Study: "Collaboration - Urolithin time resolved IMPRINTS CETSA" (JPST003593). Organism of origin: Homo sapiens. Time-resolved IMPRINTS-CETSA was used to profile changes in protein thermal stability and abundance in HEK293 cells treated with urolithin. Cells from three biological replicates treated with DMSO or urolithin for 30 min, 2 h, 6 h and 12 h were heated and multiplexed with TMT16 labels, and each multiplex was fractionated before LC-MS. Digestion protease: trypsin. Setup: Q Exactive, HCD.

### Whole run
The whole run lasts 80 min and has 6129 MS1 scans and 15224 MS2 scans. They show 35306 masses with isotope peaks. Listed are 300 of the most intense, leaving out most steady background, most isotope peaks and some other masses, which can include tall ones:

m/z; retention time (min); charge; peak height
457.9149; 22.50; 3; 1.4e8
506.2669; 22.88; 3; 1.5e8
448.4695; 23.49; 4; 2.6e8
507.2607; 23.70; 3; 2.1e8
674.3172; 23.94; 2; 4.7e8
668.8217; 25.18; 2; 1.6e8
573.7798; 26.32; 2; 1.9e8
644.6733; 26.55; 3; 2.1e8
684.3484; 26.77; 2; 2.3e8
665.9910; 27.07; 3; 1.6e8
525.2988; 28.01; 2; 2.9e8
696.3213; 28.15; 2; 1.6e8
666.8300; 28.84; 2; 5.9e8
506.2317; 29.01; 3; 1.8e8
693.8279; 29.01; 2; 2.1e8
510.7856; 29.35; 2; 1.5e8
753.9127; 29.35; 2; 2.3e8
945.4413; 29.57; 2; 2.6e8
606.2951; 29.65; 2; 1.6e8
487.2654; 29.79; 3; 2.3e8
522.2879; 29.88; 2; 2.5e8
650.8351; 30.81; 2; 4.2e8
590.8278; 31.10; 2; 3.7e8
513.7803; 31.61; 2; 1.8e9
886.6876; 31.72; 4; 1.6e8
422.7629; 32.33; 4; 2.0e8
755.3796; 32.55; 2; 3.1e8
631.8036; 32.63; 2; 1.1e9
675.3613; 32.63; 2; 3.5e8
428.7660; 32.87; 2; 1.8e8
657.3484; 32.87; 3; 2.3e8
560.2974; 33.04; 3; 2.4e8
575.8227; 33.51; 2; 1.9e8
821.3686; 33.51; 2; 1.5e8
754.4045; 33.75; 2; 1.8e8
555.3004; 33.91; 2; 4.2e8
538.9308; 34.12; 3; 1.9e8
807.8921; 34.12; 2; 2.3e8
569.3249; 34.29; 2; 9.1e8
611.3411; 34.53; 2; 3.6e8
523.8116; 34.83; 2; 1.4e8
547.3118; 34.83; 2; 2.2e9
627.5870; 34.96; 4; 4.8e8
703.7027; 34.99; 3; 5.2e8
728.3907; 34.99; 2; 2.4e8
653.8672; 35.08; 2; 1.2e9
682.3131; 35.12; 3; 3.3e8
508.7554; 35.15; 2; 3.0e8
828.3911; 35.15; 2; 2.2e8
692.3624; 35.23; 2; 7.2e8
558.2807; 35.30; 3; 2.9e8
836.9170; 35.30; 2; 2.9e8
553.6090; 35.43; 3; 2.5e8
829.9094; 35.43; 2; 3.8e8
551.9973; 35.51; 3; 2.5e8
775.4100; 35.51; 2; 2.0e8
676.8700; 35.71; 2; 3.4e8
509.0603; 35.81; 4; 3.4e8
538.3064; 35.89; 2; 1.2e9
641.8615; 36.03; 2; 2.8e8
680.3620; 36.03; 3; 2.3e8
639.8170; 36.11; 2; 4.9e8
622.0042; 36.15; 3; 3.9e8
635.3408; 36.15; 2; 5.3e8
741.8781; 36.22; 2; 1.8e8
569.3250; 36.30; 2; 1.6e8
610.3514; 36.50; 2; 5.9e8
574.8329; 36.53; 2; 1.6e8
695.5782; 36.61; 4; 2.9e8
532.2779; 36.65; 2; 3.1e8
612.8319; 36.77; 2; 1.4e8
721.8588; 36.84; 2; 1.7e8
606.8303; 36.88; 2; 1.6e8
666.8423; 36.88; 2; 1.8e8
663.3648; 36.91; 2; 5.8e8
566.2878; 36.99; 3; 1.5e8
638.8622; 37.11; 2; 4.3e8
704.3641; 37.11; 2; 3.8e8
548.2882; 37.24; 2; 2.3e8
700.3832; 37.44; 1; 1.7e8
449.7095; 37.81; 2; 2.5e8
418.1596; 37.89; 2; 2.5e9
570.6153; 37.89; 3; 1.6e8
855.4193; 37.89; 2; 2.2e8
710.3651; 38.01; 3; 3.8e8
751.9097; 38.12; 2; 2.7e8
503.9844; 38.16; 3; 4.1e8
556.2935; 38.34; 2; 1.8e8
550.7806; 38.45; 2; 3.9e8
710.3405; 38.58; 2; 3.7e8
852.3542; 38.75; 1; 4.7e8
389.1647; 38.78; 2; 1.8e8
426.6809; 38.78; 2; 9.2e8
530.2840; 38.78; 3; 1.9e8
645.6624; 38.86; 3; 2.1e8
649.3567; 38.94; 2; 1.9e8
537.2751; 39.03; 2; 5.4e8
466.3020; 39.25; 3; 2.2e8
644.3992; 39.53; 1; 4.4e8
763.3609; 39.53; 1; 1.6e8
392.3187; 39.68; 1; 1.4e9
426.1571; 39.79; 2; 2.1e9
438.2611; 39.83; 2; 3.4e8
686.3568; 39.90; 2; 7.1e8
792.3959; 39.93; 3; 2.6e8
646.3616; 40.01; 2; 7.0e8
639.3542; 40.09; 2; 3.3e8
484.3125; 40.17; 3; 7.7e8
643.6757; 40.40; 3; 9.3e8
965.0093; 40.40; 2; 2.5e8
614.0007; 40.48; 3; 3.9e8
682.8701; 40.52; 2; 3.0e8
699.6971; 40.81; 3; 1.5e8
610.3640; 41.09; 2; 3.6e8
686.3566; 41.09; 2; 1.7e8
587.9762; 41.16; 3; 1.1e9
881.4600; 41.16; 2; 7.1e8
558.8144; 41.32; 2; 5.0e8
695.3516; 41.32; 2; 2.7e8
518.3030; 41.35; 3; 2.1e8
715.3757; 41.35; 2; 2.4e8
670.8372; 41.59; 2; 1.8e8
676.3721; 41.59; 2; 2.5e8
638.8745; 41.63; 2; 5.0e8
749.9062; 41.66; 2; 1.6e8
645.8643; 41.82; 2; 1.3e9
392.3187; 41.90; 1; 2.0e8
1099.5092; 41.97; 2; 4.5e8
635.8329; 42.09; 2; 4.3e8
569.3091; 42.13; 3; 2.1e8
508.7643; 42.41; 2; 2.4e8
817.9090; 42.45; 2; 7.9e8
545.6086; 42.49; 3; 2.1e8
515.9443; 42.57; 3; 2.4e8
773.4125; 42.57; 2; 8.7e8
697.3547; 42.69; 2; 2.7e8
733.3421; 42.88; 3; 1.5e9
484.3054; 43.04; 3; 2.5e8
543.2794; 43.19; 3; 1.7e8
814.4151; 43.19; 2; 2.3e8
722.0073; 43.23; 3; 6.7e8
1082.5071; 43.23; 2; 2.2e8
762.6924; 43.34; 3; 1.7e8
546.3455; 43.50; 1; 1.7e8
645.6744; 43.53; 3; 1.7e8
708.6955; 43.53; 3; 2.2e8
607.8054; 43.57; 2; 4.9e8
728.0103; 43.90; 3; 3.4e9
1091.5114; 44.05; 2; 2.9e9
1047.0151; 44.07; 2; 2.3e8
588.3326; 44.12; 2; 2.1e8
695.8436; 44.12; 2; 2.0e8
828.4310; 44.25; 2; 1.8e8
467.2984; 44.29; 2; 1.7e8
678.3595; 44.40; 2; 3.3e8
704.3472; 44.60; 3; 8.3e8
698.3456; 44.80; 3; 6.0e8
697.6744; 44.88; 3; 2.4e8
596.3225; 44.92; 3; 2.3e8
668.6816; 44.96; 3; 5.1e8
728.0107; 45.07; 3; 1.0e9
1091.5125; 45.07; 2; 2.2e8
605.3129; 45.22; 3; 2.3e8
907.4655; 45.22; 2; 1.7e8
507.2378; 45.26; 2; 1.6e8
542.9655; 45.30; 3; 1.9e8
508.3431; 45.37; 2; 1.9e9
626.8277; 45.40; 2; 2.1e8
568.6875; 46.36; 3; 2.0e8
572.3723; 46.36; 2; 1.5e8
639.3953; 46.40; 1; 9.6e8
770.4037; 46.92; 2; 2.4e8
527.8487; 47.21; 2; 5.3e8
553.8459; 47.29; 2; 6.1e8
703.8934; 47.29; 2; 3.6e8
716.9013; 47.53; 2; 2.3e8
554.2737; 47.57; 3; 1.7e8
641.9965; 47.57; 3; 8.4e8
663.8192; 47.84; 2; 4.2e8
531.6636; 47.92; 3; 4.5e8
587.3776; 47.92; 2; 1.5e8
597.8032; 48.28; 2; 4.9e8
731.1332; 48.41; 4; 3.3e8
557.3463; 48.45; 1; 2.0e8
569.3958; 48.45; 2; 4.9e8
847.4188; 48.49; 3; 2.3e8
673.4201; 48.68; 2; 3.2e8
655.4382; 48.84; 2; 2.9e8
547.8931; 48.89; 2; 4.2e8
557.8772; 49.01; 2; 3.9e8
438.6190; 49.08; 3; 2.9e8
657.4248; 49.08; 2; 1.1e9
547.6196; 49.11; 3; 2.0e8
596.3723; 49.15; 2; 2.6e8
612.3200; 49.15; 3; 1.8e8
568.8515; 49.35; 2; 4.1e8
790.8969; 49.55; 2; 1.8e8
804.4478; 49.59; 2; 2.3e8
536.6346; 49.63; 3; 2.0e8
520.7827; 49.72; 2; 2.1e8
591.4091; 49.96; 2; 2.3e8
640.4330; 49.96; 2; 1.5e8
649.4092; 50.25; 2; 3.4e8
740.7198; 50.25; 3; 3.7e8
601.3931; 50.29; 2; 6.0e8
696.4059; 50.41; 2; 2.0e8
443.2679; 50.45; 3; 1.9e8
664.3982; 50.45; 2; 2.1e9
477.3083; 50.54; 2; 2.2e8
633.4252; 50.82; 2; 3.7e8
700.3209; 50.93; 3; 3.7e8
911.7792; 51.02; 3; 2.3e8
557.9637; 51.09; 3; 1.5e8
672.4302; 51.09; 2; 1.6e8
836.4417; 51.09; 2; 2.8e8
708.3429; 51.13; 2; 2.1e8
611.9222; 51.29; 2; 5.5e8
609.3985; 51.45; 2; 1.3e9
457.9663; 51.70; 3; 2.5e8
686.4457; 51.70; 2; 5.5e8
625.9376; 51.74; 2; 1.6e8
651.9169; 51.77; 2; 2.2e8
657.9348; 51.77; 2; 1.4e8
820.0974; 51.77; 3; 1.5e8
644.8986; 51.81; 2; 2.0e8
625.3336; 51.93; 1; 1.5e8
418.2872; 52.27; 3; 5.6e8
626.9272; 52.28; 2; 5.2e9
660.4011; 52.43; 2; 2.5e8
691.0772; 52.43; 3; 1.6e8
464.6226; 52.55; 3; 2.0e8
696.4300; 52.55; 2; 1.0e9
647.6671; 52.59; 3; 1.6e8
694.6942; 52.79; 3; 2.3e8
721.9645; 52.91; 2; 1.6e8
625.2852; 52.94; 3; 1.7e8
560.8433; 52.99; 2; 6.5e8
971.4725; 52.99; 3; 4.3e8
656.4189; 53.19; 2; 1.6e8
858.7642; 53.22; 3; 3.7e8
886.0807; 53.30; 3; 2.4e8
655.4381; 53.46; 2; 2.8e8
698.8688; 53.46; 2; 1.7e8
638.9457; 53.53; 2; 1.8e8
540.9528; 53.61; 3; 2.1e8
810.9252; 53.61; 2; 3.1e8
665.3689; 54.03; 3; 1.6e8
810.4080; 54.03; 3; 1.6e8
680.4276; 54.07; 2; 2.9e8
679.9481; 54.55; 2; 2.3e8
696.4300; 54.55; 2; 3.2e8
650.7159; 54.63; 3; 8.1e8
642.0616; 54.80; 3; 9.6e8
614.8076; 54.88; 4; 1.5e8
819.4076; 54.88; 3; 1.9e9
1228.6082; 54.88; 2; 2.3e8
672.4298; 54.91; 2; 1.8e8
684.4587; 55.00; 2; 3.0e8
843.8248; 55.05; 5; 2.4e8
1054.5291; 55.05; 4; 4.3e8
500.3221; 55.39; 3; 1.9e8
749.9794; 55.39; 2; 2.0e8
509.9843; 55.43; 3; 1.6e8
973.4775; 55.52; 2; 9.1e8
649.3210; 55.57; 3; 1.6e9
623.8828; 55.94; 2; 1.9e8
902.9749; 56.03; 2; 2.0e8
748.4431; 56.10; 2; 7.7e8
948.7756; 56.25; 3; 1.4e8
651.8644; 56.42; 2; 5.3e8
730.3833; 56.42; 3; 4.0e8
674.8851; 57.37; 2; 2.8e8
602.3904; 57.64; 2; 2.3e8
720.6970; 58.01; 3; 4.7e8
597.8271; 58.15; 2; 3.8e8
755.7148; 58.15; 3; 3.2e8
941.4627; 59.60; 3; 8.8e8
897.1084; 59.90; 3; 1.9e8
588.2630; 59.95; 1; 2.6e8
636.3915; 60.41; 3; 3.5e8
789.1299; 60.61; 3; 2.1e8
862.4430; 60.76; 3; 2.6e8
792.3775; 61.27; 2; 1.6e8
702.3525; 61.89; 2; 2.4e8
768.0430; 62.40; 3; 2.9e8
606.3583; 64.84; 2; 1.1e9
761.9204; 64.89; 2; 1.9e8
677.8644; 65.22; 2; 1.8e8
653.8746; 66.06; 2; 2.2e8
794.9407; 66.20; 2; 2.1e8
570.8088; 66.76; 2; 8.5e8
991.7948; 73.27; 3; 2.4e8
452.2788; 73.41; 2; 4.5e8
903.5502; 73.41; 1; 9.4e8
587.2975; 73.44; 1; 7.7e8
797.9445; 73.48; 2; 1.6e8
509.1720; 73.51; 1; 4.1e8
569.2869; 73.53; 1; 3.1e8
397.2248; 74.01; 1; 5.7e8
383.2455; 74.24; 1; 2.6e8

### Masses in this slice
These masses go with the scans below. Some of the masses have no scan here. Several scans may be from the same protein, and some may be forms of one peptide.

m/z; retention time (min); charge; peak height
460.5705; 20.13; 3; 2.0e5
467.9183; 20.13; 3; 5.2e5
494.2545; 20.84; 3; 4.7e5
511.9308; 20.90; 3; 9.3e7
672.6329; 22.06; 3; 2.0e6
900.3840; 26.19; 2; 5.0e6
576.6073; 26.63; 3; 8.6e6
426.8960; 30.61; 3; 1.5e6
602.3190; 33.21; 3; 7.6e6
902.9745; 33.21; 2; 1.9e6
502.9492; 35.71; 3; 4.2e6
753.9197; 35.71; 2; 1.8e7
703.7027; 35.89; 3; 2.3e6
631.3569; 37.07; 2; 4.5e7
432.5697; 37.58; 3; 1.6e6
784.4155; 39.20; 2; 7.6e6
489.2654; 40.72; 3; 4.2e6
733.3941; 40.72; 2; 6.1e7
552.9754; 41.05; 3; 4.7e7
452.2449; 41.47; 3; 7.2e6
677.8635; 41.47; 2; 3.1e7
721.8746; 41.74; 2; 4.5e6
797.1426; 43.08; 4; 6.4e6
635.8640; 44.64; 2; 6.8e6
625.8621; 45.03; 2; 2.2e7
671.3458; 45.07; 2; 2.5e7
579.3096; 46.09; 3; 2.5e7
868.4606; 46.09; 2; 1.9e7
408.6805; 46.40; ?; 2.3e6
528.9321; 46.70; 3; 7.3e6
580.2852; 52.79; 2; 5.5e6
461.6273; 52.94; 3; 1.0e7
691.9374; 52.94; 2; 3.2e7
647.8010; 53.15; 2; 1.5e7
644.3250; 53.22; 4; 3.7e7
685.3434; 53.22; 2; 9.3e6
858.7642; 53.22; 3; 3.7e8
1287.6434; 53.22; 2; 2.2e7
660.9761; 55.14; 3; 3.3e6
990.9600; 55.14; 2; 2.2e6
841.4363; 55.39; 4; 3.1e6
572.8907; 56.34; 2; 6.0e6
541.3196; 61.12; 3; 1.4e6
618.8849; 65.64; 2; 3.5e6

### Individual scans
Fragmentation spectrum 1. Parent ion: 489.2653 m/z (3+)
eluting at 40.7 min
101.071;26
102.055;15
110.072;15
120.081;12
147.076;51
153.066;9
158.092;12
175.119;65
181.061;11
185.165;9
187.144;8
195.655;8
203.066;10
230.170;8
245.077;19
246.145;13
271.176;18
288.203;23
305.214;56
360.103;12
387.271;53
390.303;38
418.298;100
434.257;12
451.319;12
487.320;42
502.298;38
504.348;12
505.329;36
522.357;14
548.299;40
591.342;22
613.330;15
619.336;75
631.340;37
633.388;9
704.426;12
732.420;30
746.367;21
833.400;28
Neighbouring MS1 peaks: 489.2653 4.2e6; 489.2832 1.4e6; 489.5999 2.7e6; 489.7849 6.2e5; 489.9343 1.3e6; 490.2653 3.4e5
Peaks accounted for:
101.071: Q immonium
102.055: E immonium
158.092: y1-NH3
175.119: y1
203.066: internal SD
245.077: internal DE
271.176: y2-NH3
288.203: y2
305.214: cleaved tag
360.103: internal DED
387.271: y3
390.303: a1
418.298: b1
487.320: b2-H2O
502.298: y4
505.329: b2
613.330: y5-H2O
631.340: y5
633.388: b3
746.367: y6
833.400: y7
Candidates, best first:
#1 [TMTpro]-LSQSDEDVIR | 99%

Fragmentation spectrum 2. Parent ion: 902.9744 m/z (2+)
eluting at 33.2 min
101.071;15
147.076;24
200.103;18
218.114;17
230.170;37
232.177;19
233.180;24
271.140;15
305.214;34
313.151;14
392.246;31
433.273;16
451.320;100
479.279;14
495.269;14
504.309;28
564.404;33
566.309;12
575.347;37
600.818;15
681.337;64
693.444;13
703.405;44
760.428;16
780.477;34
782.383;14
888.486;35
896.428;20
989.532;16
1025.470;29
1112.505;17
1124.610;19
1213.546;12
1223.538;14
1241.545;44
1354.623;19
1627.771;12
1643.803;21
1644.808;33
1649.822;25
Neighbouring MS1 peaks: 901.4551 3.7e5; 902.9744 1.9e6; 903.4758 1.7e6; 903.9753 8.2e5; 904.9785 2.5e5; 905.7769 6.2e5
Peaks accounted for:
305.214: cleaved tag
392.246: b1
451.320: y1
479.279: b2
564.404: y2
566.309: b3
681.337: b4
693.444: y3
780.477: y4
782.383: b5
896.428: b6
1025.470: b7
1112.505: b8
1124.610: y7
1213.546: a9
1223.538: b9-H2O
1241.545: b9
1354.623: b10
Candidates, best first:
#1 [TMTpro]-SSSDTNESEIK[TMTpro] | 99%

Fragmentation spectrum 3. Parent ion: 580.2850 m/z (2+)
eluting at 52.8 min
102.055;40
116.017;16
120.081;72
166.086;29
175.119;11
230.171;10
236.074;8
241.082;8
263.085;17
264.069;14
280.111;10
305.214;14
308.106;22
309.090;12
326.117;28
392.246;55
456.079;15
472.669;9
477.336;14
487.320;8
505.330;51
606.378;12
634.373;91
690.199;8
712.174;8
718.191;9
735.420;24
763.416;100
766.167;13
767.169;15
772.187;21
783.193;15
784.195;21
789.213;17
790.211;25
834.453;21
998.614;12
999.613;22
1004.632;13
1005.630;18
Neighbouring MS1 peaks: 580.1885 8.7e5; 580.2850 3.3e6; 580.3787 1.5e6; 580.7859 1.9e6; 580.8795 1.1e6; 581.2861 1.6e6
Peaks accounted for:
102.055: E immonium
120.081: F immonium
166.086: y1
305.214: cleaved tag
308.106: y2-H2O
326.117: y2
392.246: b1
477.336: a2
487.320: b2-H2O
505.330: b2
606.378: a3
634.373: b3
735.420: a4
763.416: b4
834.453: b5
Candidates, best first:
#1 [TMTpro]-SIEEAC[Carbamidomethyl]F | 99%

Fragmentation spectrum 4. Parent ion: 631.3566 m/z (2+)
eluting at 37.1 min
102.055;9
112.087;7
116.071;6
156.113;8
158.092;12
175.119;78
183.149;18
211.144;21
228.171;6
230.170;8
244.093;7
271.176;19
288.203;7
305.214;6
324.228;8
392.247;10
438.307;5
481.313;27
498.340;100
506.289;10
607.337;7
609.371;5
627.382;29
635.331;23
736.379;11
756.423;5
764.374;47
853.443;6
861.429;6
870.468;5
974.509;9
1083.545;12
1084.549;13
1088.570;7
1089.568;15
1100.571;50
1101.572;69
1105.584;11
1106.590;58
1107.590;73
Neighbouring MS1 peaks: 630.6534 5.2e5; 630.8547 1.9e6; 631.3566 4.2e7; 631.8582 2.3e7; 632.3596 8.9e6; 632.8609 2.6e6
Peaks accounted for:
102.055: E immonium
112.087: R-NH3 immonium
158.092: y1-NH3
175.119: y1
183.149: internal PL-CO
211.144: internal PL
244.093: internal NE
271.176: y2-NH3
288.203: y2
305.214: cleaved tag
324.228: internal PLL
392.247: b1
481.313: y4-NH3
498.340: y4
506.289: b2
607.337: a3
609.371: y5-H2O
627.382: y5
635.331: b3
736.379: a4
756.423: y6
764.374: b4
853.443: y7-NH3
861.429: b5
870.468: y7
974.509: b6
Candidates, best first:
#1 [TMTpro]-SNEEPLLR | 99%

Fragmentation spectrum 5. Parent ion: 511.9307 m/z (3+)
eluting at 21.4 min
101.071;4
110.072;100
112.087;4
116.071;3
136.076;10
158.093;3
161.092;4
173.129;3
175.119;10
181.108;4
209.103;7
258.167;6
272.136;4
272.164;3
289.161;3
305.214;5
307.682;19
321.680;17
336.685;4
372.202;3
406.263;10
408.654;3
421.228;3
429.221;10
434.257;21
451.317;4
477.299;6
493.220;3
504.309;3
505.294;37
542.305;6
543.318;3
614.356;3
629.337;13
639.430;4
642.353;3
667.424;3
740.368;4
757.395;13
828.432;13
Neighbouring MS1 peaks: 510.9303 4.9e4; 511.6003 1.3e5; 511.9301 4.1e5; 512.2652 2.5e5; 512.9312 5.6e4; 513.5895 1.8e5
Peaks accounted for:
101.071: Q immonium
110.072: H immonium
112.087: R-NH3 immonium
158.093: y1-NH3
175.119: y1
181.108: internal AH-CO
209.103: internal AH
272.136: y2-NH3
289.161: y2
305.214: cleaved tag
321.680: b3++
372.202: y3-CH4SO
406.263: a1
421.228: b5++
429.221: y4-CH4SO
434.257: b1
477.299: a2
493.220: y4
505.294: b2
542.305: y5-CH4SO
614.356: a3
629.337: y6-CH4SO
642.353: b3
757.395: y7-CH4SO
828.432: y8-CH4SO
Candidates, best first:
#1 [TMTpro]-EAHAQSIGM[Oxidation]NR | 99%

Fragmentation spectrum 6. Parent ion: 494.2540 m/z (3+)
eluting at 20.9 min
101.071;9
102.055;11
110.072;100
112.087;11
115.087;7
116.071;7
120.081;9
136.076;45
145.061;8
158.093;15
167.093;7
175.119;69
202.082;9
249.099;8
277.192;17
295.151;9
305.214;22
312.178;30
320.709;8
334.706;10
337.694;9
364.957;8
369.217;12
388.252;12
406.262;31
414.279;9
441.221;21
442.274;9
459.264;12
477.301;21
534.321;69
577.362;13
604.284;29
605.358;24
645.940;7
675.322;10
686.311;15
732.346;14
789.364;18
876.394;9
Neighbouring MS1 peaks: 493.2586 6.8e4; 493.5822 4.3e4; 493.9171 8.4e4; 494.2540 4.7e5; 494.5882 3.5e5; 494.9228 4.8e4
Peaks accounted for:
102.055: E immonium
110.072: H immonium
112.087: R-NH3 immonium
136.076: Y immonium
145.061: internal SG
158.093: y1-NH3
175.119: y1
202.082: internal SGG
295.151: y2-NH3
305.214: cleaved tag
312.178: y2
406.262: b1
441.221: y3
477.301: b2
534.321: b3
577.362: a4
604.284: y4
605.358: b4
675.322: y5
732.346: y6
789.364: y7
876.394: y8
Candidates, best first:
#1 [TMTpro]-TAGASGGAYEHR | 99%

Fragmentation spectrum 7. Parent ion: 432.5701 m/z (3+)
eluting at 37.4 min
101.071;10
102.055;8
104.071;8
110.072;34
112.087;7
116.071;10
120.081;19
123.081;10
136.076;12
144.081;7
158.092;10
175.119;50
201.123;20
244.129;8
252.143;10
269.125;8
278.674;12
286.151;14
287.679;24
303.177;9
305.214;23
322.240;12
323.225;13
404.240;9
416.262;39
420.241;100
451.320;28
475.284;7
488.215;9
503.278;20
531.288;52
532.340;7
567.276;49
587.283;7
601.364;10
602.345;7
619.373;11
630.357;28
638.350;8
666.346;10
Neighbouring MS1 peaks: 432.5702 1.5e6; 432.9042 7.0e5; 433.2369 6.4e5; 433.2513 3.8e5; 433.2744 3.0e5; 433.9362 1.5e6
Peaks accounted for:
101.071: Q immonium
112.087: R-NH3 immonium
158.092: y1-NH3
175.119: y1
286.151: y2-NH3
303.177: y2
305.214: cleaved tag
416.262: y3
420.241: b1
503.278: b2-CH4SO
531.288: y4
567.276: b2
602.345: b3-CH4SO
630.357: y5
638.350: a3
666.346: b3
Candidates, best first:
#1 [TMTpro]-DM[Oxidation]VVDIQR | 99%

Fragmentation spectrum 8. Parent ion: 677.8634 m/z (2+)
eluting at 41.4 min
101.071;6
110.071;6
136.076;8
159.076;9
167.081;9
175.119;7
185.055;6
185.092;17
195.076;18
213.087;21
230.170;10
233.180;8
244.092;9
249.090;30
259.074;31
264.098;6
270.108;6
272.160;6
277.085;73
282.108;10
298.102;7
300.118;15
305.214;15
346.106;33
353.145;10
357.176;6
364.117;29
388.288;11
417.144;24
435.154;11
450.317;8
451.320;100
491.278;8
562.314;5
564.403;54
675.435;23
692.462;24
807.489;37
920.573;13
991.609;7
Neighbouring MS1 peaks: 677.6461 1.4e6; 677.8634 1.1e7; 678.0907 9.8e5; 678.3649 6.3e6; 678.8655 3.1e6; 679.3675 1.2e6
Peaks accounted for:
101.071: Q immonium
159.076: internal SA
213.087: b2-CH4SO
244.092: internal DQ
249.090: a2
259.074: b2-H2O
272.160: internal SAL
277.085: b2
300.118: b3-CH4SO
305.214: cleaved tag
346.106: b3-H2O
357.176: internal LDQ
364.117: b3
417.144: b4-H2O
435.154: b4
451.320: y1
564.403: y2
675.435: y3-NH3
692.462: y3
807.489: y4
920.573: y5
991.609: y6
Candidates, best first:
#1 M[Oxidation]ESALDQLK[TMTpro] | 99%

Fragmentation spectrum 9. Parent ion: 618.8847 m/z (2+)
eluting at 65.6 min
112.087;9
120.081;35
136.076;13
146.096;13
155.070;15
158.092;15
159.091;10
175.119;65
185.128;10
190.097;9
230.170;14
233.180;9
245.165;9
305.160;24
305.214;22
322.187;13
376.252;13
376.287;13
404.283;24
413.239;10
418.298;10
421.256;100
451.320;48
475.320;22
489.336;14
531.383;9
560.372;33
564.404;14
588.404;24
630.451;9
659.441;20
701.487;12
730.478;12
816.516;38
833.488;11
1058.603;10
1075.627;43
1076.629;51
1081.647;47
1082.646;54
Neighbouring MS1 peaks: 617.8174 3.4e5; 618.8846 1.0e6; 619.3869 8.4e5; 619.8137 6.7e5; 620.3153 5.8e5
Peaks accounted for:
112.087: R-NH3 immonium
120.081: F immonium
158.092: y1-NH3
175.119: y1
185.128: internal AL
305.160: y2-NH3
305.214: cleaved tag
322.187: y2
376.287: a1
404.283: b1
413.239: internal ALLD
421.256: y3
475.320: b2
588.404: b3
701.487: b4
816.516: b5
833.488: y7
Candidates, best first:
#1 [TMTpro]-VALLDVFR | 99%

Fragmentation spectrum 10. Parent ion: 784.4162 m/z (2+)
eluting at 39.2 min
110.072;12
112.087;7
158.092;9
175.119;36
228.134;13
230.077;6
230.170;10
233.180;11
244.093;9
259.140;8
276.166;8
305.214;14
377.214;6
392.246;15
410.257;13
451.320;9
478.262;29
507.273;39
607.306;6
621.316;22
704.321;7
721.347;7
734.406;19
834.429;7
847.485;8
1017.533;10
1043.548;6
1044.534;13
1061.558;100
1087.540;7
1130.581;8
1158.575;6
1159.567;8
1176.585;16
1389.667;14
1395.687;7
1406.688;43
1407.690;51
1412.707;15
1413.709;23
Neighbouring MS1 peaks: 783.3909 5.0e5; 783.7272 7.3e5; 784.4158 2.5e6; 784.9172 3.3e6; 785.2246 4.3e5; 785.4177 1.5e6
Peaks accounted for:
112.087: R-NH3 immonium
158.092: y1-NH3
175.119: y1
228.134: internal NI
230.077: internal N[Deamidated]N
244.093: internal NE
259.140: y2-NH3
276.166: y2
305.214: cleaved tag
377.214: y3
392.246: b1
478.262: y4
507.273: b2
607.306: y5
621.316: b3
704.321: y6-NH3
721.347: y6
734.406: b4
834.429: y7
847.485: b5
1043.548: y9-H2O
1044.534: y9-NH3
1061.558: y9
1158.575: y10-H2O
1159.567: y10-NH3
1176.585: y10
Candidates, best first:
#1 [TMTpro]-SN[Deamidated]NIINETTTR | 99%

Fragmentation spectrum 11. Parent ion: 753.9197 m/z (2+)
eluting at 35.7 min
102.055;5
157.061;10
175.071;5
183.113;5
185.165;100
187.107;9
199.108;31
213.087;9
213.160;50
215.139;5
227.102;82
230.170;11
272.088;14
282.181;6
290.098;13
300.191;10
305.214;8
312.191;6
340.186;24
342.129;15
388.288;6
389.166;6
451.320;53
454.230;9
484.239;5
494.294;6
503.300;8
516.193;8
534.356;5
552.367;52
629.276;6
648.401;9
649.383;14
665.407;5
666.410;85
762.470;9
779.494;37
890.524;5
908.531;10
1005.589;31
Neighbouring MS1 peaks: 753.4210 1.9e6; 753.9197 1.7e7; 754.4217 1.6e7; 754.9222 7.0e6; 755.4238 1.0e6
Peaks accounted for:
102.055: E immonium
157.061: internal SS-H2O
175.071: internal SS
185.165: a2
187.107: internal VS
199.108: internal PE-CO
213.087: internal DP
213.160: b2
227.102: internal PE
272.088: internal SSD-H2O
282.181: b3-H2O
290.098: internal SSD
300.191: b3
305.214: cleaved tag
340.186: internal PEI
342.129: internal DPE
389.166: internal VSSD
451.320: y1
454.230: internal PEIN
484.239: b5-H2O
494.294: y6-H2O++
503.300: y6++
534.356: y2-H2O
552.367: y2
648.401: y3-H2O
649.383: y3-NH3
666.410: y3
762.470: y4-NH3
779.494: y4
890.524: y5-H2O
908.531: y5
1005.589: y6
Candidates, best first:
#1 LVSSDPEINTK[TMTpro] | 99%

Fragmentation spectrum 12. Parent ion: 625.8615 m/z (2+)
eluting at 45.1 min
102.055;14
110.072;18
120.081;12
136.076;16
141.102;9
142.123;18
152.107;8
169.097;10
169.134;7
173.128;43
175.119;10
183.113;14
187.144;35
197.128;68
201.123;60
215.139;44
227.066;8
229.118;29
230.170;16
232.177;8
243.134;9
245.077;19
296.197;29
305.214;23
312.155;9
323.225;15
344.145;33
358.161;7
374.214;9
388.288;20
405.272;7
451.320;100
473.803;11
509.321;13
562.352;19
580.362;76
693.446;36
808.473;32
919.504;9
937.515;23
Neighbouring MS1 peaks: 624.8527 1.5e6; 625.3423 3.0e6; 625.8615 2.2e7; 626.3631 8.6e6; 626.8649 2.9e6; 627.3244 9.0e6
Peaks accounted for:
102.055: E immonium
173.128: internal TV-CO
183.113: internal TV-H2O
187.144: a2
197.128: b2-H2O
201.123: internal TV
215.139: b2
227.066: internal ED-H2O
229.118: internal VE
243.134: internal LE
245.077: internal ED
296.197: b3-H2O
305.214: cleaved tag
344.145: internal VED
358.161: internal EDL
451.320: y1
562.352: y2-H2O
580.362: y2
693.446: y3
808.473: y4
919.504: y5-H2O
937.515: y5
Candidates, best first:
#1 LTVEDLEK[TMTpro] | 99%

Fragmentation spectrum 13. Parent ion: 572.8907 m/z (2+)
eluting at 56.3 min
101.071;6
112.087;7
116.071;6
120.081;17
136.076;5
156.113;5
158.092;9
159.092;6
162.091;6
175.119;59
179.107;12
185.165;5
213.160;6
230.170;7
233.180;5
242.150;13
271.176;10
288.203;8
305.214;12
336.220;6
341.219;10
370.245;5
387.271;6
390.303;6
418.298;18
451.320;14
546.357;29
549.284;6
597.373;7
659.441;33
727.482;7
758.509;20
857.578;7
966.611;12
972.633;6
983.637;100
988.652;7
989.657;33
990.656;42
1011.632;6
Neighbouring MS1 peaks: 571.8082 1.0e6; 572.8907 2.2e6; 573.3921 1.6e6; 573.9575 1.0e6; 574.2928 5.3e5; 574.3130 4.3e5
Peaks accounted for:
101.071: Q immonium
112.087: R-NH3 immonium
158.092: y1-NH3
175.119: y1
271.176: y2-NH3
288.203: y2
305.214: cleaved tag
341.219: internal QLV
370.245: y3-NH3
387.271: y3
390.303: a1
418.298: b1
546.357: b2
659.441: b3
727.482: y6
758.509: b4
857.578: b5
Candidates, best first:
#1 [TMTpro]-LQLVVLR | 99%

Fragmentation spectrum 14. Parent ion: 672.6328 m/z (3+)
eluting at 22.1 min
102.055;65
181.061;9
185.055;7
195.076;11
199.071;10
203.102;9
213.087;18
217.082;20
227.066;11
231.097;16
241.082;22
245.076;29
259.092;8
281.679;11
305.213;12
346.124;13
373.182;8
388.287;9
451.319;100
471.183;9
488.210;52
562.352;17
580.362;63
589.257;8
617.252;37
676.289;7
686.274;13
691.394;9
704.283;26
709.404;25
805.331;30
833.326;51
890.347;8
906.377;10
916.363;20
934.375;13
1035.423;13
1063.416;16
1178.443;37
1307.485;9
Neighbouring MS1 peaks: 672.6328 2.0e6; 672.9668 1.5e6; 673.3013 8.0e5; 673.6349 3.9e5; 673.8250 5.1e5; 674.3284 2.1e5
Peaks accounted for:
102.055: E immonium
199.071: internal SE-H2O
203.102: internal ET-CO
213.087: internal ET-H2O
217.082: internal SE
227.066: internal ED-H2O
231.097: internal ET
241.082: internal EE-H2O
245.076: internal ED
259.092: internal EE
281.679: y2-H2O++
305.213: cleaved tag
346.124: internal ESE
373.182: b3
451.319: y1
471.183: b4-NH3
488.210: b4
562.352: y2-H2O
580.362: y2
589.257: a5
617.252: b5
676.289: a6
686.274: b6-H2O
691.394: y3-H2O
704.283: b6
709.404: y3
805.331: a7
833.326: b7
906.377: a8
916.363: b8-H2O
934.375: b8
1035.423: a9
1063.416: b9
1178.443: b10
1307.485: b11
Candidates, best first:
#1 RSEDESETEDEEEK[TMTpro] | 99%

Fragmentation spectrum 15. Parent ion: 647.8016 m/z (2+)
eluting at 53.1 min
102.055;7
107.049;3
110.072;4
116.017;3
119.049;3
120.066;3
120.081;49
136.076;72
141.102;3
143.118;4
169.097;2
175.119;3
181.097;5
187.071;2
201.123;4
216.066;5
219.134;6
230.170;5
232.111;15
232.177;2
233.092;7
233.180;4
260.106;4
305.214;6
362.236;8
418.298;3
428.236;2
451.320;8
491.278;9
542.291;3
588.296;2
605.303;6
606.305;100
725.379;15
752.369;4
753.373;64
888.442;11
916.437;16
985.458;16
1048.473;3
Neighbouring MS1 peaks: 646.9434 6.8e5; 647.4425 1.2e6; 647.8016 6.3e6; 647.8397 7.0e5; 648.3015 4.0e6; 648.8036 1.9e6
Peaks accounted for:
102.055: y1-H2O
120.066: y1
120.081: F immonium
136.076: Y immonium
201.123: y2-H2O
219.134: y2
232.111: internal C[Carbamidomethyl]V-CO
260.106: internal C[Carbamidomethyl]V
305.214: cleaved tag
362.236: b1
491.278: b2
588.296: b3-H2O
606.305: b3
725.379: a4
753.373: b4
888.442: a5
916.437: b5
Candidates, best first:
#1 [TMTpro]-GEDFYC[Carbamidomethyl]VT | 99%

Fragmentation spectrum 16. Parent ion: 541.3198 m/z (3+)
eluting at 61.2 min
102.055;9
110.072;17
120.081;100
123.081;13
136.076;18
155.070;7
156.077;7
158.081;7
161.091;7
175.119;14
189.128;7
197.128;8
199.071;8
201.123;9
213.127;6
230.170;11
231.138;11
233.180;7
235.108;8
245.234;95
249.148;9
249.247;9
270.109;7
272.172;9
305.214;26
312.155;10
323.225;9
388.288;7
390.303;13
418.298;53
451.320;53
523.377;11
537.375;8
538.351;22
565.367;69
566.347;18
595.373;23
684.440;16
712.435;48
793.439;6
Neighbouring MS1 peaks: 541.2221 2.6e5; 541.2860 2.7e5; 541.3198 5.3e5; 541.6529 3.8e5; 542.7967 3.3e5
Peaks accounted for:
120.081: F immonium
305.214: cleaved tag
390.303: a1
418.298: b1
451.320: y1
537.375: a2
538.351: y2
565.367: b2
595.373: y3
684.440: a3
712.435: b3
793.439: y5-H2O
Candidates, best first:
#1 [TMTpro]-LFFVDTGSK[TMTpro] | 99%

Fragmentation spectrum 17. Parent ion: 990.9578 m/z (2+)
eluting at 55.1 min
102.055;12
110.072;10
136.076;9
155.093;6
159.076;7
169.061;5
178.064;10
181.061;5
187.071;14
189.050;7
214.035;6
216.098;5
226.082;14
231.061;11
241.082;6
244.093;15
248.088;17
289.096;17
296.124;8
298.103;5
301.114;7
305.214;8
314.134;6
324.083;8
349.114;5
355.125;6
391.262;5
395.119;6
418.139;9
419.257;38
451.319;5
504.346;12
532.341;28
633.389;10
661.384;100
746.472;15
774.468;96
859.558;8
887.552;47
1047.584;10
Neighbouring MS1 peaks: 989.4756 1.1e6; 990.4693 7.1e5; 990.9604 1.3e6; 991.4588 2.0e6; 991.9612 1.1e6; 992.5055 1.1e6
Peaks accounted for:
102.055: E immonium
159.076: internal EG-CO
169.061: internal EG-H2O
187.071: internal EG
216.098: internal EN-CO
226.082: internal EN-H2O
231.061: y2-NH3
244.093: internal EN
248.088: y2
289.096: internal C[Carbamidomethyl]Q
301.114: internal NEG
305.214: cleaved tag
391.262: a1
418.139: internal C[Carbamidomethyl]QE
419.257: b1
504.346: a2
532.341: b2
633.389: a3
661.384: b3
746.472: a4
774.468: b4
859.558: a5
887.552: b5
1047.584: b6
Candidates, best first:
#1 [TMTpro]-NIELIC[Carbamidomethyl]QENEGEND | 99%

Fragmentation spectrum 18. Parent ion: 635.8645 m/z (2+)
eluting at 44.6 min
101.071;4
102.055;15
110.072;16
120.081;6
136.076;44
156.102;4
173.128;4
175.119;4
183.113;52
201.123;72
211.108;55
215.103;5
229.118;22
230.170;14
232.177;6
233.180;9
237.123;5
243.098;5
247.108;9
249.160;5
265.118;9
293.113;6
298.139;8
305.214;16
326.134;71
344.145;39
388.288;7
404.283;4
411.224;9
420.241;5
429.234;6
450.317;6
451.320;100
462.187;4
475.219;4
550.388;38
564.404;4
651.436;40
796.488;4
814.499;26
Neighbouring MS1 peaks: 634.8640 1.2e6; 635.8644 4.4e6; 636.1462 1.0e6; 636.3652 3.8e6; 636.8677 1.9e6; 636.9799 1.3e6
Peaks accounted for:
102.055: a1
136.076: Y immonium
201.123: a2
211.108: b2-H2O
215.103: internal VD
229.118: b2
237.123: internal YT-CO
247.108: internal YT-H2O
265.118: internal YT
305.214: cleaved tag
326.134: b3-H2O
344.145: b3
451.320: y1
550.388: y2
651.436: y3
796.488: y4-H2O
814.499: y4
Candidates, best first:
#1 EVDIYTVK[TMTpro] | 99%

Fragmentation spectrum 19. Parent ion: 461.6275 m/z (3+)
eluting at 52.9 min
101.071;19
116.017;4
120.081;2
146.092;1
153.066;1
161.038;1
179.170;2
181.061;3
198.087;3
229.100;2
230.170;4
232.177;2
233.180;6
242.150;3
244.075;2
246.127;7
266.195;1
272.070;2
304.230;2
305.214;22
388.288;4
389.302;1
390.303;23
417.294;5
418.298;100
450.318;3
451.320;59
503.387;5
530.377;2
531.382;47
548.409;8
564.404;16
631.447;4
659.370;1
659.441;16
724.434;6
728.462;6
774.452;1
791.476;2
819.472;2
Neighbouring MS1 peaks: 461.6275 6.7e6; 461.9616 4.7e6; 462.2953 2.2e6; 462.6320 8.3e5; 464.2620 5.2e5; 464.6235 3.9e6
Peaks accounted for:
242.150: internal GAI
305.214: cleaved tag
390.303: a1
418.298: b1
451.320: y1
503.387: a2
531.382: b2
564.404: y2
791.476: a5
819.472: b5
Candidates, best first:
#1 [TMTpro]-LLC[Carbamidomethyl]GAIK[TMTpro] | 90%

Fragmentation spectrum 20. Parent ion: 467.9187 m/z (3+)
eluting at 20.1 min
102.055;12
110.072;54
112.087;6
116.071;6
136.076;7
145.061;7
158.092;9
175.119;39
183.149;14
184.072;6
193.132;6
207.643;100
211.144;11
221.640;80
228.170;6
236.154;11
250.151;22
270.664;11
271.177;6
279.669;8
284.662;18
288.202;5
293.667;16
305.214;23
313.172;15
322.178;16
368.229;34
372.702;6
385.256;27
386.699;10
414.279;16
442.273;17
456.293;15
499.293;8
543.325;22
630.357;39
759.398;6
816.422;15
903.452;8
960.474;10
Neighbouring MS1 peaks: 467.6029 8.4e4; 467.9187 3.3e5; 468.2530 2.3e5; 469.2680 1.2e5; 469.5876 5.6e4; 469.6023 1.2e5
Peaks accounted for:
102.055: E immonium
110.072: H immonium
112.087: R-NH3 immonium
145.061: internal GS
158.092: y1-NH3
175.119: y1
183.149: internal PL-CO
193.132: y3++
211.144: internal PL
221.640: b1++
250.151: b2++
271.177: y2-NH3
284.662: b3-H2O++
288.202: y2
293.667: b3++
305.214: cleaved tag
313.172: b4-H2O++
322.178: b4++
368.229: y3-NH3
385.256: y3
386.699: b5++
414.279: a1
442.273: b1
456.293: y4
499.293: b2
543.325: y5
630.357: y6
759.398: y7
816.422: y8
903.452: y9
960.474: y10
Candidates, best first:
#1 [TMTpro]-HGSGESSAPLR | 99%

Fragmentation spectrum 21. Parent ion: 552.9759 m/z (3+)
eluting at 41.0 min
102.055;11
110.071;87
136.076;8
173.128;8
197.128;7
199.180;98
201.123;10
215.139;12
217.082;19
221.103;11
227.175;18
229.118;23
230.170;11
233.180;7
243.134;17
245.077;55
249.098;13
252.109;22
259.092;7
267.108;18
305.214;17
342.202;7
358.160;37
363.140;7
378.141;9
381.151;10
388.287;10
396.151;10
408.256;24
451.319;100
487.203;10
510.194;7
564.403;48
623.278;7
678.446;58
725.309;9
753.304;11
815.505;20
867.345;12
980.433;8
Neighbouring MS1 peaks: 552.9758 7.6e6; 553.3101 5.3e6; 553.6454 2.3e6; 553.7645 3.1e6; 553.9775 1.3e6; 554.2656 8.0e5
Peaks accounted for:
102.055: E immonium
110.071: H immonium
199.180: a2
201.123: internal LD-CO
215.139: internal EI-CO
217.082: internal DE-CO
227.175: b2
229.118: internal LD
243.134: internal EI
245.077: internal DE
249.098: internal EH-H2O
252.109: internal HN
259.092: internal EE
267.108: internal EH
305.214: cleaved tag
342.202: b3
358.160: internal LDE
363.140: internal EHN-H2O
378.141: internal EEH-H2O
381.151: internal EHN
396.151: internal EEH
408.256: y4++
451.319: y1
487.203: internal DEIE
510.194: internal EEHN
564.403: y2
678.446: y3
815.505: y4
Candidates, best first:
#1 ILDEIEEHNIK[TMTpro] | 99%

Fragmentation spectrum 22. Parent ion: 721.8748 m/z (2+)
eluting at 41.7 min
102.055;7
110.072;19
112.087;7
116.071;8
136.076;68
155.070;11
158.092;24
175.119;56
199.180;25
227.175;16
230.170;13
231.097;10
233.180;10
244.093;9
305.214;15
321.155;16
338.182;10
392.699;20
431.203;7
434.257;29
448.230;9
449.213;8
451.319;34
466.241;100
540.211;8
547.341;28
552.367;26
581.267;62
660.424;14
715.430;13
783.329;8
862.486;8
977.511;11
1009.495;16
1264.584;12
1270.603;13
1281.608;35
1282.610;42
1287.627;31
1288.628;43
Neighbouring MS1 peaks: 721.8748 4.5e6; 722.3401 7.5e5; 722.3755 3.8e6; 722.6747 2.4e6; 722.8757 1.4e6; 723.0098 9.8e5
Peaks accounted for:
102.055: E immonium
112.087: R-NH3 immonium
136.076: Y immonium
158.092: y1-NH3
175.119: y1
199.180: internal LI-CO
227.175: internal LI
244.093: internal N[Deamidated]Q
305.214: cleaved tag
321.155: y2-NH3
338.182: y2
434.257: b1
448.230: y3-H2O
449.213: y3-NH3
466.241: y3
547.341: b2
581.267: y4
660.424: b3
783.329: y6
862.486: b5
977.511: b6
1009.495: y8
Candidates, best first:
#1 [TMTpro]-ELISDN[Deamidated]QYR | 99%

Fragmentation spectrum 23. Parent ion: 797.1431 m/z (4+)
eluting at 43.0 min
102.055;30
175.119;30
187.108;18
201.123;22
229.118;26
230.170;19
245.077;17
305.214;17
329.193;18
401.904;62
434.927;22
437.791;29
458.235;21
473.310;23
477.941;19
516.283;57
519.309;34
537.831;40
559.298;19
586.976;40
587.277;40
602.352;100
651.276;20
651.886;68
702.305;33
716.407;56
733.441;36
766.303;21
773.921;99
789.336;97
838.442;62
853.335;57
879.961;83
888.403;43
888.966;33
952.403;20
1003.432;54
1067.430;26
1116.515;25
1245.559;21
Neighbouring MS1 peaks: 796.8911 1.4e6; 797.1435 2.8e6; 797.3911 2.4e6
Peaks accounted for:
102.055: E immonium
175.119: y1
187.108: internal VS
201.123: internal TV
229.118: internal EV
245.077: internal ED
305.214: cleaved tag
329.193: y3-CH4SO
401.904: b5+++
434.927: b6+++
437.791: b2++
458.235: y4-CH4SO
473.310: b3++
477.941: b7+++
516.283: b8+++
537.831: b4++
559.298: b9+++
587.277: y5-CH4SO
602.352: b5++
651.276: y5
651.886: b6++
702.305: y6-CH4SO
716.407: b7++
766.303: y6
773.921: b8++
789.336: y7-CH4SO
838.442: b9++
853.335: y7
879.961: b10-H2O++
888.403: y8-CH4SO
888.966: b10++
952.403: y8
1003.432: y9-CH4SO
1067.430: y9
1116.515: y10-CH4SO
1245.559: y11-CH4SO
Candidates, best first:
#1 [TMTpro]-HK[TMTpro]AEEVEDETVELDVSDEEM[Oxidation]AR as its M+1 isotope | 99%

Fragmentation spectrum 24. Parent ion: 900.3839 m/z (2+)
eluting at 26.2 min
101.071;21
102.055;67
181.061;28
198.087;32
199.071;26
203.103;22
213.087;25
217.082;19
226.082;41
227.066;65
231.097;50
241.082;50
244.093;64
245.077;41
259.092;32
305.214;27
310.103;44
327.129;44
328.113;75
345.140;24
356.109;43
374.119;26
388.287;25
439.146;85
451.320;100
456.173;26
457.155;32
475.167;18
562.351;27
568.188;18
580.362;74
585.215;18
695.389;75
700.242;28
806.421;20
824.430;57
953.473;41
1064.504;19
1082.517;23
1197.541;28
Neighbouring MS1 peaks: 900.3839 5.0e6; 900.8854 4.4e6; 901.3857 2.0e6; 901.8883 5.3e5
Peaks accounted for:
101.071: a1
102.055: E immonium
199.071: internal DT-H2O
203.103: internal TE-CO
213.087: internal TE-H2O
217.082: internal DT
226.082: b2-H2O
227.066: b2-NH3
231.097: internal TE
241.082: internal EE-H2O
244.093: b2
245.077: internal ED
259.092: internal EE
305.214: cleaved tag
327.129: b3-H2O
328.113: b3-NH3
345.140: b3
356.109: internal EED-H2O
374.119: internal EED
451.320: y1
456.173: b4-H2O
457.155: b4-NH3
475.167: internal DTEE
562.351: y2-H2O
580.362: y2
585.215: b5-H2O
695.389: y3
700.242: b6-H2O
806.421: y4-H2O
824.430: y4
953.473: y5
1064.504: y6-H2O
1082.517: y6
1197.541: y7
Candidates, best first:
#1 QDTEEDEEEDEK[TMTpro] | 99%

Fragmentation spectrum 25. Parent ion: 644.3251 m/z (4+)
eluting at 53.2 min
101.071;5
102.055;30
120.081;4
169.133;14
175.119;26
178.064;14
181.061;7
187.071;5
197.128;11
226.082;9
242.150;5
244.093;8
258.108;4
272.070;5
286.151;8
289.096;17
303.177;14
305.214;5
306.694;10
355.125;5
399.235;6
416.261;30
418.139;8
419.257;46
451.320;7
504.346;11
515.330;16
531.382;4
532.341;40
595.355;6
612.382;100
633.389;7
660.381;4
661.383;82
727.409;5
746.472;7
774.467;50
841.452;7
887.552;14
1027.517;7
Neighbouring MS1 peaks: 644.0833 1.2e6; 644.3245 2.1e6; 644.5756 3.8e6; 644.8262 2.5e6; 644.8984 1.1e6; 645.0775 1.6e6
Relative to scan 17, the neutral mass is about 593.37 Da heavier. The peaks in common include scan 17's b1, b2, b3, b4 and b5. Moved by the same mass: that scan's y2 to 841.452 (y7 here).
Peaks accounted for:
101.071: Q immonium
102.055: E immonium
169.133: internal PV-CO
175.119: y1
187.071: internal EG
197.128: internal PV
226.082: internal EN-H2O
242.150: internal LQ
244.093: internal EN
258.108: internal QE
286.151: y2-NH3
289.096: internal C[Carbamidomethyl]Q
303.177: y2
305.214: cleaved tag
306.694: y5++
399.235: y3-NH3
416.261: y3
418.139: internal C[Carbamidomethyl]QE
419.257: b1
504.346: a2
515.330: y4
532.341: b2
595.355: y5-NH3
612.382: y5
633.389: a3
661.383: b3
727.409: y6
746.472: a4
774.467: b4
841.452: y7
887.552: b5
1027.517: y9
Candidates, best first:
#1 [TMTpro]-NIELIC[Carbamidomethyl]QENEGENDPVLQR | 99%

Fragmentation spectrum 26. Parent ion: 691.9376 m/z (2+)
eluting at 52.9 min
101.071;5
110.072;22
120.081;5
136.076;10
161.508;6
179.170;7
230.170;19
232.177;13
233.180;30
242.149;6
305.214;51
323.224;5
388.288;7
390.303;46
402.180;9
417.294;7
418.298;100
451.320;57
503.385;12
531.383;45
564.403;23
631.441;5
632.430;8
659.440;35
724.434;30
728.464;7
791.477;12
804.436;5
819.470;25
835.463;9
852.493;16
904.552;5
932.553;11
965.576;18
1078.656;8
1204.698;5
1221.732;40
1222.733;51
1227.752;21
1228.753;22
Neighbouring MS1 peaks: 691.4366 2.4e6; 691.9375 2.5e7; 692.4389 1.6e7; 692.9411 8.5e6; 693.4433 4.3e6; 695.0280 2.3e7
The same neutral mass as scan 19, in a different charge state and at about the same time. The peaks in common include scan 19's b1, b2, b5, y1 and y2.
Peaks accounted for:
242.149: internal GAI
305.214: cleaved tag
390.303: a1
402.180: internal LC[Carbamidomethyl]GA
418.298: b1
451.320: y1
503.385: a2
531.383: b2
564.403: y2
791.477: a5
819.470: b5
835.463: y5-NH3
852.493: y5
932.553: b6
965.576: y6
Candidates, best first:
#1 [TMTpro]-LLC[Carbamidomethyl]GAIK[TMTpro] | 80%

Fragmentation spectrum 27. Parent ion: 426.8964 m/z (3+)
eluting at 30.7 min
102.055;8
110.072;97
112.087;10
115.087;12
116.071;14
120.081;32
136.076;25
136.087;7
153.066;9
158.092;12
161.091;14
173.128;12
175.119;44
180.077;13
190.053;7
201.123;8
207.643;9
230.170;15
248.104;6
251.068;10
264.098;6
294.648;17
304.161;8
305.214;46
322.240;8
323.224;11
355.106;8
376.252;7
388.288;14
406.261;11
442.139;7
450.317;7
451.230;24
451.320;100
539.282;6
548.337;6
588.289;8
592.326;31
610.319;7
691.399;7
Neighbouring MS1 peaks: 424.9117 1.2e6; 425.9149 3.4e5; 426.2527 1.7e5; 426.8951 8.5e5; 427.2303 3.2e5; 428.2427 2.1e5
Peaks accounted for:
102.055: E immonium
110.072: H immonium
112.087: R-NH3 immonium
120.081: F immonium
158.092: y1-NH3
175.119: y1
294.648: y4++
304.161: y2
305.214: cleaved tag
406.261: b1
451.230: y3
588.289: y4
592.326: b3
691.399: b4
Candidates, best first:
#1 [TMTpro]-TADVHFER | 99%

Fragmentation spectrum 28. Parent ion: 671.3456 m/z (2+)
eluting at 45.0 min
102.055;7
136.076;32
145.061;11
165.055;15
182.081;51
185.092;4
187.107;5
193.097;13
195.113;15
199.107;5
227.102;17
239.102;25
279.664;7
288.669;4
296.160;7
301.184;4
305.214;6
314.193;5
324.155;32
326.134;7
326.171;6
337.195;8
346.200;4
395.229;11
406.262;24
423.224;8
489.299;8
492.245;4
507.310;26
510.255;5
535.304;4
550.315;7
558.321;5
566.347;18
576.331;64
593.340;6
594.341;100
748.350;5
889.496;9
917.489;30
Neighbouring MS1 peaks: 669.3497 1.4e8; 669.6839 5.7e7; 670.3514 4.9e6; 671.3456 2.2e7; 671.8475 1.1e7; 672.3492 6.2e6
Peaks accounted for:
102.055: E immonium
136.076: Y immonium
145.061: internal SG
182.081: y1
185.092: internal SP
187.107: internal VS
195.113: internal PP
199.107: internal PE-CO
227.102: internal PE
239.102: y2
305.214: cleaved tag
324.155: internal PPE
326.134: y3
326.171: internal PEV
406.262: b1
423.224: internal PPEV
489.299: b2-H2O
507.310: b2
510.255: internal PPEVS
566.347: a3
576.331: b3-H2O
594.341: b3
748.350: y7
889.496: a6
917.489: b6
Candidates, best first:
#1 [TMTpro]-TTSPPEVSGY | 99%

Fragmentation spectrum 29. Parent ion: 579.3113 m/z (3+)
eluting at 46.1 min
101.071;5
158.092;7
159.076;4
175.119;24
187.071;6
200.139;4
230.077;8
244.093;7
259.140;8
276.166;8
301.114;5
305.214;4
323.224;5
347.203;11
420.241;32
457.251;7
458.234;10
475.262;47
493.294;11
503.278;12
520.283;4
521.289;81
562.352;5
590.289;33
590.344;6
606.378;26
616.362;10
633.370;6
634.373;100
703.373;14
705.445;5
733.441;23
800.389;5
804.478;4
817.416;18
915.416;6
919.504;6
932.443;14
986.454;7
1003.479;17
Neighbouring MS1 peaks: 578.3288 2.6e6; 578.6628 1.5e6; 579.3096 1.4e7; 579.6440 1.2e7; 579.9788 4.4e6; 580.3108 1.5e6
Peaks accounted for:
101.071: Q immonium
158.092: y1-NH3
159.076: internal AD-CO
175.119: y1
187.071: internal AD
230.077: internal DN
244.093: internal DQ
259.140: y2-NH3
276.166: y2
301.114: internal ADN
305.214: cleaved tag
347.203: y3
420.241: b1
457.251: y4-H2O
458.234: y4-NH3
475.262: y4
493.294: a2
503.278: b2-H2O
521.289: b2
590.289: y5
606.378: a3
616.362: b3-H2O
634.373: b3
703.373: y6
705.445: a4
733.441: b4
800.389: y7-NH3
804.478: b5
817.416: y7
915.416: y8-NH3
919.504: b6
932.443: y8
986.454: y9-NH3
1003.479: y9
Candidates, best first:
#1 [TMTpro]-DTLVADNLDQATR | 99%

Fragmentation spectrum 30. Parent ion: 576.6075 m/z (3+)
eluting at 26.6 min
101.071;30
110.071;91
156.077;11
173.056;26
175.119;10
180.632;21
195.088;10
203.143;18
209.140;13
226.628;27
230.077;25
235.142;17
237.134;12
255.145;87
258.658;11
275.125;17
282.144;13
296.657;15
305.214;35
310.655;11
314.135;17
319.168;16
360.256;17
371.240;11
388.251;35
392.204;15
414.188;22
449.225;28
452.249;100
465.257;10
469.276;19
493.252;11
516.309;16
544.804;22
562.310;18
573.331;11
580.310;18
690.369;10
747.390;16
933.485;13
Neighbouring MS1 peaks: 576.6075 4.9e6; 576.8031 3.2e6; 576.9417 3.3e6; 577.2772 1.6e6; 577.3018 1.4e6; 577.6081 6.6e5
Peaks accounted for:
101.071: Q immonium
110.071: H immonium
173.056: internal GD
195.088: internal GH
230.077: internal GGD
237.134: y2-H2O
255.145: y2
275.125: internal HH
305.214: cleaved tag
392.204: y3
449.225: y4
452.249: b1
516.309: b2-CH4SO
562.310: y5
573.331: b3-CH4SO
580.310: b2
690.369: y7
747.390: y8
Candidates, best first:
#1 [TMTpro]-M[Oxidation]QGGDGDGGALGHHV | 99%

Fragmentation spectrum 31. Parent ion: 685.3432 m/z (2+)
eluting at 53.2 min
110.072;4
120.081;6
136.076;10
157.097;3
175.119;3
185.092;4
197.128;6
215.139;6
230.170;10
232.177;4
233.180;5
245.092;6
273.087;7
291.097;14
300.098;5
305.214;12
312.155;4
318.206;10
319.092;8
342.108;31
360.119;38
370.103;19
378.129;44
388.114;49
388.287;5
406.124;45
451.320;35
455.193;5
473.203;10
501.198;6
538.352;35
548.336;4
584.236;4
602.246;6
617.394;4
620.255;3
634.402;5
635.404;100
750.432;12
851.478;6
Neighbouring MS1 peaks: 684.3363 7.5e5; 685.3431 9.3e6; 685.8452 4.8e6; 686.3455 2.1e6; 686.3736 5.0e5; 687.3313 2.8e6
Peaks accounted for:
157.097: internal PS-CO
185.092: internal PS
197.128: internal LT-H2O
215.139: internal LT
291.097: a2
305.214: cleaved tag
319.092: b2
378.129: a3
388.114: b3-H2O
406.124: b3
451.320: y1
501.198: b4-H2O
538.352: y2
602.246: b5-H2O
617.394: y3-H2O
620.255: b5
635.404: y3
750.432: y4
851.478: y5
Candidates, best first:
#1 [Acetyl]-M[Oxidation]ESLTDPSK[TMTpro] | 99%

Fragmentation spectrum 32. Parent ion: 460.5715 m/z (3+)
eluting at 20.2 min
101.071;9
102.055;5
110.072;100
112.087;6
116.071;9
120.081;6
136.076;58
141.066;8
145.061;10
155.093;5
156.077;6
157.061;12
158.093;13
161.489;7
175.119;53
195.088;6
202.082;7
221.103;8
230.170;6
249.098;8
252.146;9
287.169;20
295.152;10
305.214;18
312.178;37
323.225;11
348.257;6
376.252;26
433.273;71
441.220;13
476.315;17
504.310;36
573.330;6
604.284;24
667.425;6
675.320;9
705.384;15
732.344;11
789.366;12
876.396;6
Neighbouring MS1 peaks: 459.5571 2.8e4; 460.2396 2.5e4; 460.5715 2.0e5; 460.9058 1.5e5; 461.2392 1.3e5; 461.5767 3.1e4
Compared with scan 6, this peptide measures about 101.05 Da lighter. The peaks in common include scan 6's y1, y2, y3, y4, y5, y6, y7 and y8. Shifted by that mass: that scan's b2 to 376.252 (b1 here), b3 to 433.273 (b2 here), b4 to 504.310 (b3 here).
Peaks accounted for:
102.055: E immonium
110.072: H immonium
112.087: R-NH3 immonium
136.076: Y immonium
145.061: internal SG
158.093: y1-NH3
175.119: y1
202.082: internal SGG
295.152: y2-NH3
305.214: cleaved tag
312.178: y2
348.257: a1
376.252: b1
433.273: b2
441.220: y3
476.315: a3
504.310: b3
573.330: b4-H2O
604.284: y4
675.320: y5
705.384: b6
732.344: y6
789.366: y7
876.396: y8
Candidates, best first:
#1 [TMTpro]-AGASGGAYEHR | 99%

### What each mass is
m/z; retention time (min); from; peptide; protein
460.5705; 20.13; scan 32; [TMTpro]-AGASGGAYEHR; HNRNPH1
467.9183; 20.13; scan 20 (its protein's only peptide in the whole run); [TMTpro]-HGSGESSAPLR; NEO1 (rests on one peptide)
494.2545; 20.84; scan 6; [TMTpro]-TAGASGGAYEHR; HNRNPH1
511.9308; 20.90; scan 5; [TMTpro]-EAHAQSIGM[Oxidation]NR; MCM3
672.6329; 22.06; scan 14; RSEDESETEDEEEK[TMTpro]; MCM3
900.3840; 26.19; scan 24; QDTEEDEEEDEK[TMTpro]; NUDC
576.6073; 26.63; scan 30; [TMTpro]-M[Oxidation]QGGDGDGGALGHHV; SEPTIN2
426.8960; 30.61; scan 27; [TMTpro]-TADVHFER; ALYREF
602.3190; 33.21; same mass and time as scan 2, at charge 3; [TMTpro]-SSSDTNESEIK[TMTpro]; RRM2B
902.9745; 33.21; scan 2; [TMTpro]-SSSDTNESEIK[TMTpro]; RRM2B
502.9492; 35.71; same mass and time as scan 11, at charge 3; LVSSDPEINTK[TMTpro]; NUDC
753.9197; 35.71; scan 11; LVSSDPEINTK[TMTpro]; NUDC
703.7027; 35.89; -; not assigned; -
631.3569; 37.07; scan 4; [TMTpro]-SNEEPLLR; RRM2B
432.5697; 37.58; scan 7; [TMTpro]-DM[Oxidation]VVDIQR; NUDC
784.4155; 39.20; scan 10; [TMTpro]-SN[Deamidated]NIINETTTR; SMC4
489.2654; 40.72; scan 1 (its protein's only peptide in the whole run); [TMTpro]-LSQSDEDVIR; WDR26 (rests on one peptide)
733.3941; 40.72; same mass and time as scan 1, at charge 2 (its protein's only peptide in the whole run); [TMTpro]-LSQSDEDVIR; WDR26 (rests on one peptide)
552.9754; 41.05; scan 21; ILDEIEEHNIK[TMTpro]; SEPTIN2
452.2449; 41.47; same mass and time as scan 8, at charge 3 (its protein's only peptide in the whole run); M[Oxidation]ESALDQLK[TMTpro]; TALDO1 (rests on one peptide)
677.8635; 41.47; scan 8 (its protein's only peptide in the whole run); M[Oxidation]ESALDQLK[TMTpro]; TALDO1 (rests on one peptide)
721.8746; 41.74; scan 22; [TMTpro]-ELISDN[Deamidated]QYR; MCM3
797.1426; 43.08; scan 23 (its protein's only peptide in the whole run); [TMTpro]-HK[TMTpro]AEEVEDETVELDVSDEEM[Oxidation]AR as its M+1 isotope; MPHOSPH6 (rests on one peptide)
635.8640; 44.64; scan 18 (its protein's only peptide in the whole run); EVDIYTVK[TMTpro]; PRMT1 (or a close relative) (rests on one peptide)
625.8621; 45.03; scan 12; LTVEDLEK[TMTpro]; MAPRE1
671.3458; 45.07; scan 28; [TMTpro]-TTSPPEVSGY; MAP1B
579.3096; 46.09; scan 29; [TMTpro]-DTLVADNLDQATR; SMC4
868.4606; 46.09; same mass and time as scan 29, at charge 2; [TMTpro]-DTLVADNLDQATR; SMC4
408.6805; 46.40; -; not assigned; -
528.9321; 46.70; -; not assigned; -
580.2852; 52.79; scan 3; [TMTpro]-SIEEAC[Carbamidomethyl]F; MAP1B
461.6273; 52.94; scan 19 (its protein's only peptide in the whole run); [TMTpro]-LLC[Carbamidomethyl]GAIK[TMTpro]; FMO2 (rests on one peptide)
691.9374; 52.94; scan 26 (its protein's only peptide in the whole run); [TMTpro]-LLC[Carbamidomethyl]GAIK[TMTpro] (uncertain); FMO2, if the peptide is right (rests on one peptide)
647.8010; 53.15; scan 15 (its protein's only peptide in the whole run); [TMTpro]-GEDFYC[Carbamidomethyl]VT; FHL1 (rests on one peptide)
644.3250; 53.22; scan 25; [TMTpro]-NIELIC[Carbamidomethyl]QENEGENDPVLQR; MAPRE1
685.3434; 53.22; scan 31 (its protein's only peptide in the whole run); [Acetyl]-M[Oxidation]ESLTDPSK[TMTpro]; HSP90AA4P (rests on one peptide)
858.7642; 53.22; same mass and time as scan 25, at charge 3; [TMTpro]-NIELIC[Carbamidomethyl]QENEGENDPVLQR; MAPRE1
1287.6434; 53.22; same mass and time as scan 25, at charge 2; [TMTpro]-NIELIC[Carbamidomethyl]QENEGENDPVLQR; MAPRE1
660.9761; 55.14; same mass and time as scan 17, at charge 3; [TMTpro]-NIELIC[Carbamidomethyl]QENEGEND; MAPRE1
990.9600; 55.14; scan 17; [TMTpro]-NIELIC[Carbamidomethyl]QENEGEND; MAPRE1
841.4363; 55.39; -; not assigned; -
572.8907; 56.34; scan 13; [TMTpro]-LQLVVLR; TJP2
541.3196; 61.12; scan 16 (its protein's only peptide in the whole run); [TMTpro]-LFFVDTGSK[TMTpro]; NOP53 (rests on one peptide)
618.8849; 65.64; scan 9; [TMTpro]-VALLDVFR; MCM3

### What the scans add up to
- Scans 2 and 4: 2 peptides of Ribonucleoside-diphosphate reductase subunit M2 B (RRM2B, Q7LG56). These scans cover residues 18-36 of its 351 residues.
- Scans 3 and 28: 2 peptides of Microtubule-associated protein 1B (MAP1B, P46821). These scans cover residues 377-383 and 1963-1972 of its 2468 residues.
- Scans 5, 9, 14 and 22: 4 peptides of DNA replication licensing factor MCM3 (MCM3, P25205). These scans cover residues 38-46, 667-680 and 749-767 of its 808 residues.
- Scans 6 and 32: 2 peptides of Heterogeneous nuclear ribonucleoprotein H (HNRNPH1, P31943). These scans cover residues 364-375 of its 449 residues.
- Scans 7, 11 and 24: 3 peptides of Nuclear migration protein nudC (NUDC, Q9Y266). These scans cover residues 143-154, 197-204 and 257-267 of its 331 residues.
- Scans 10 and 29: 2 peptides of Structural maintenance of chromosomes protein 4 (SMC4, Q9NTJ3). These scans cover residues 435-445 and 714-726 of its 1288 residues.
- Scans 12, 17 and 25: 3 peptides of Microtubule-associated protein RP/EB family member 1 (MAPRE1, Q15691). These scans cover residues 205-212 and 223-241 of its 268 residues.
- Scans 21 and 30: 2 peptides of Septin-2 (SEPTIN2, Q15019). These scans cover residues 199-209 and 347-361 of its 361 residues.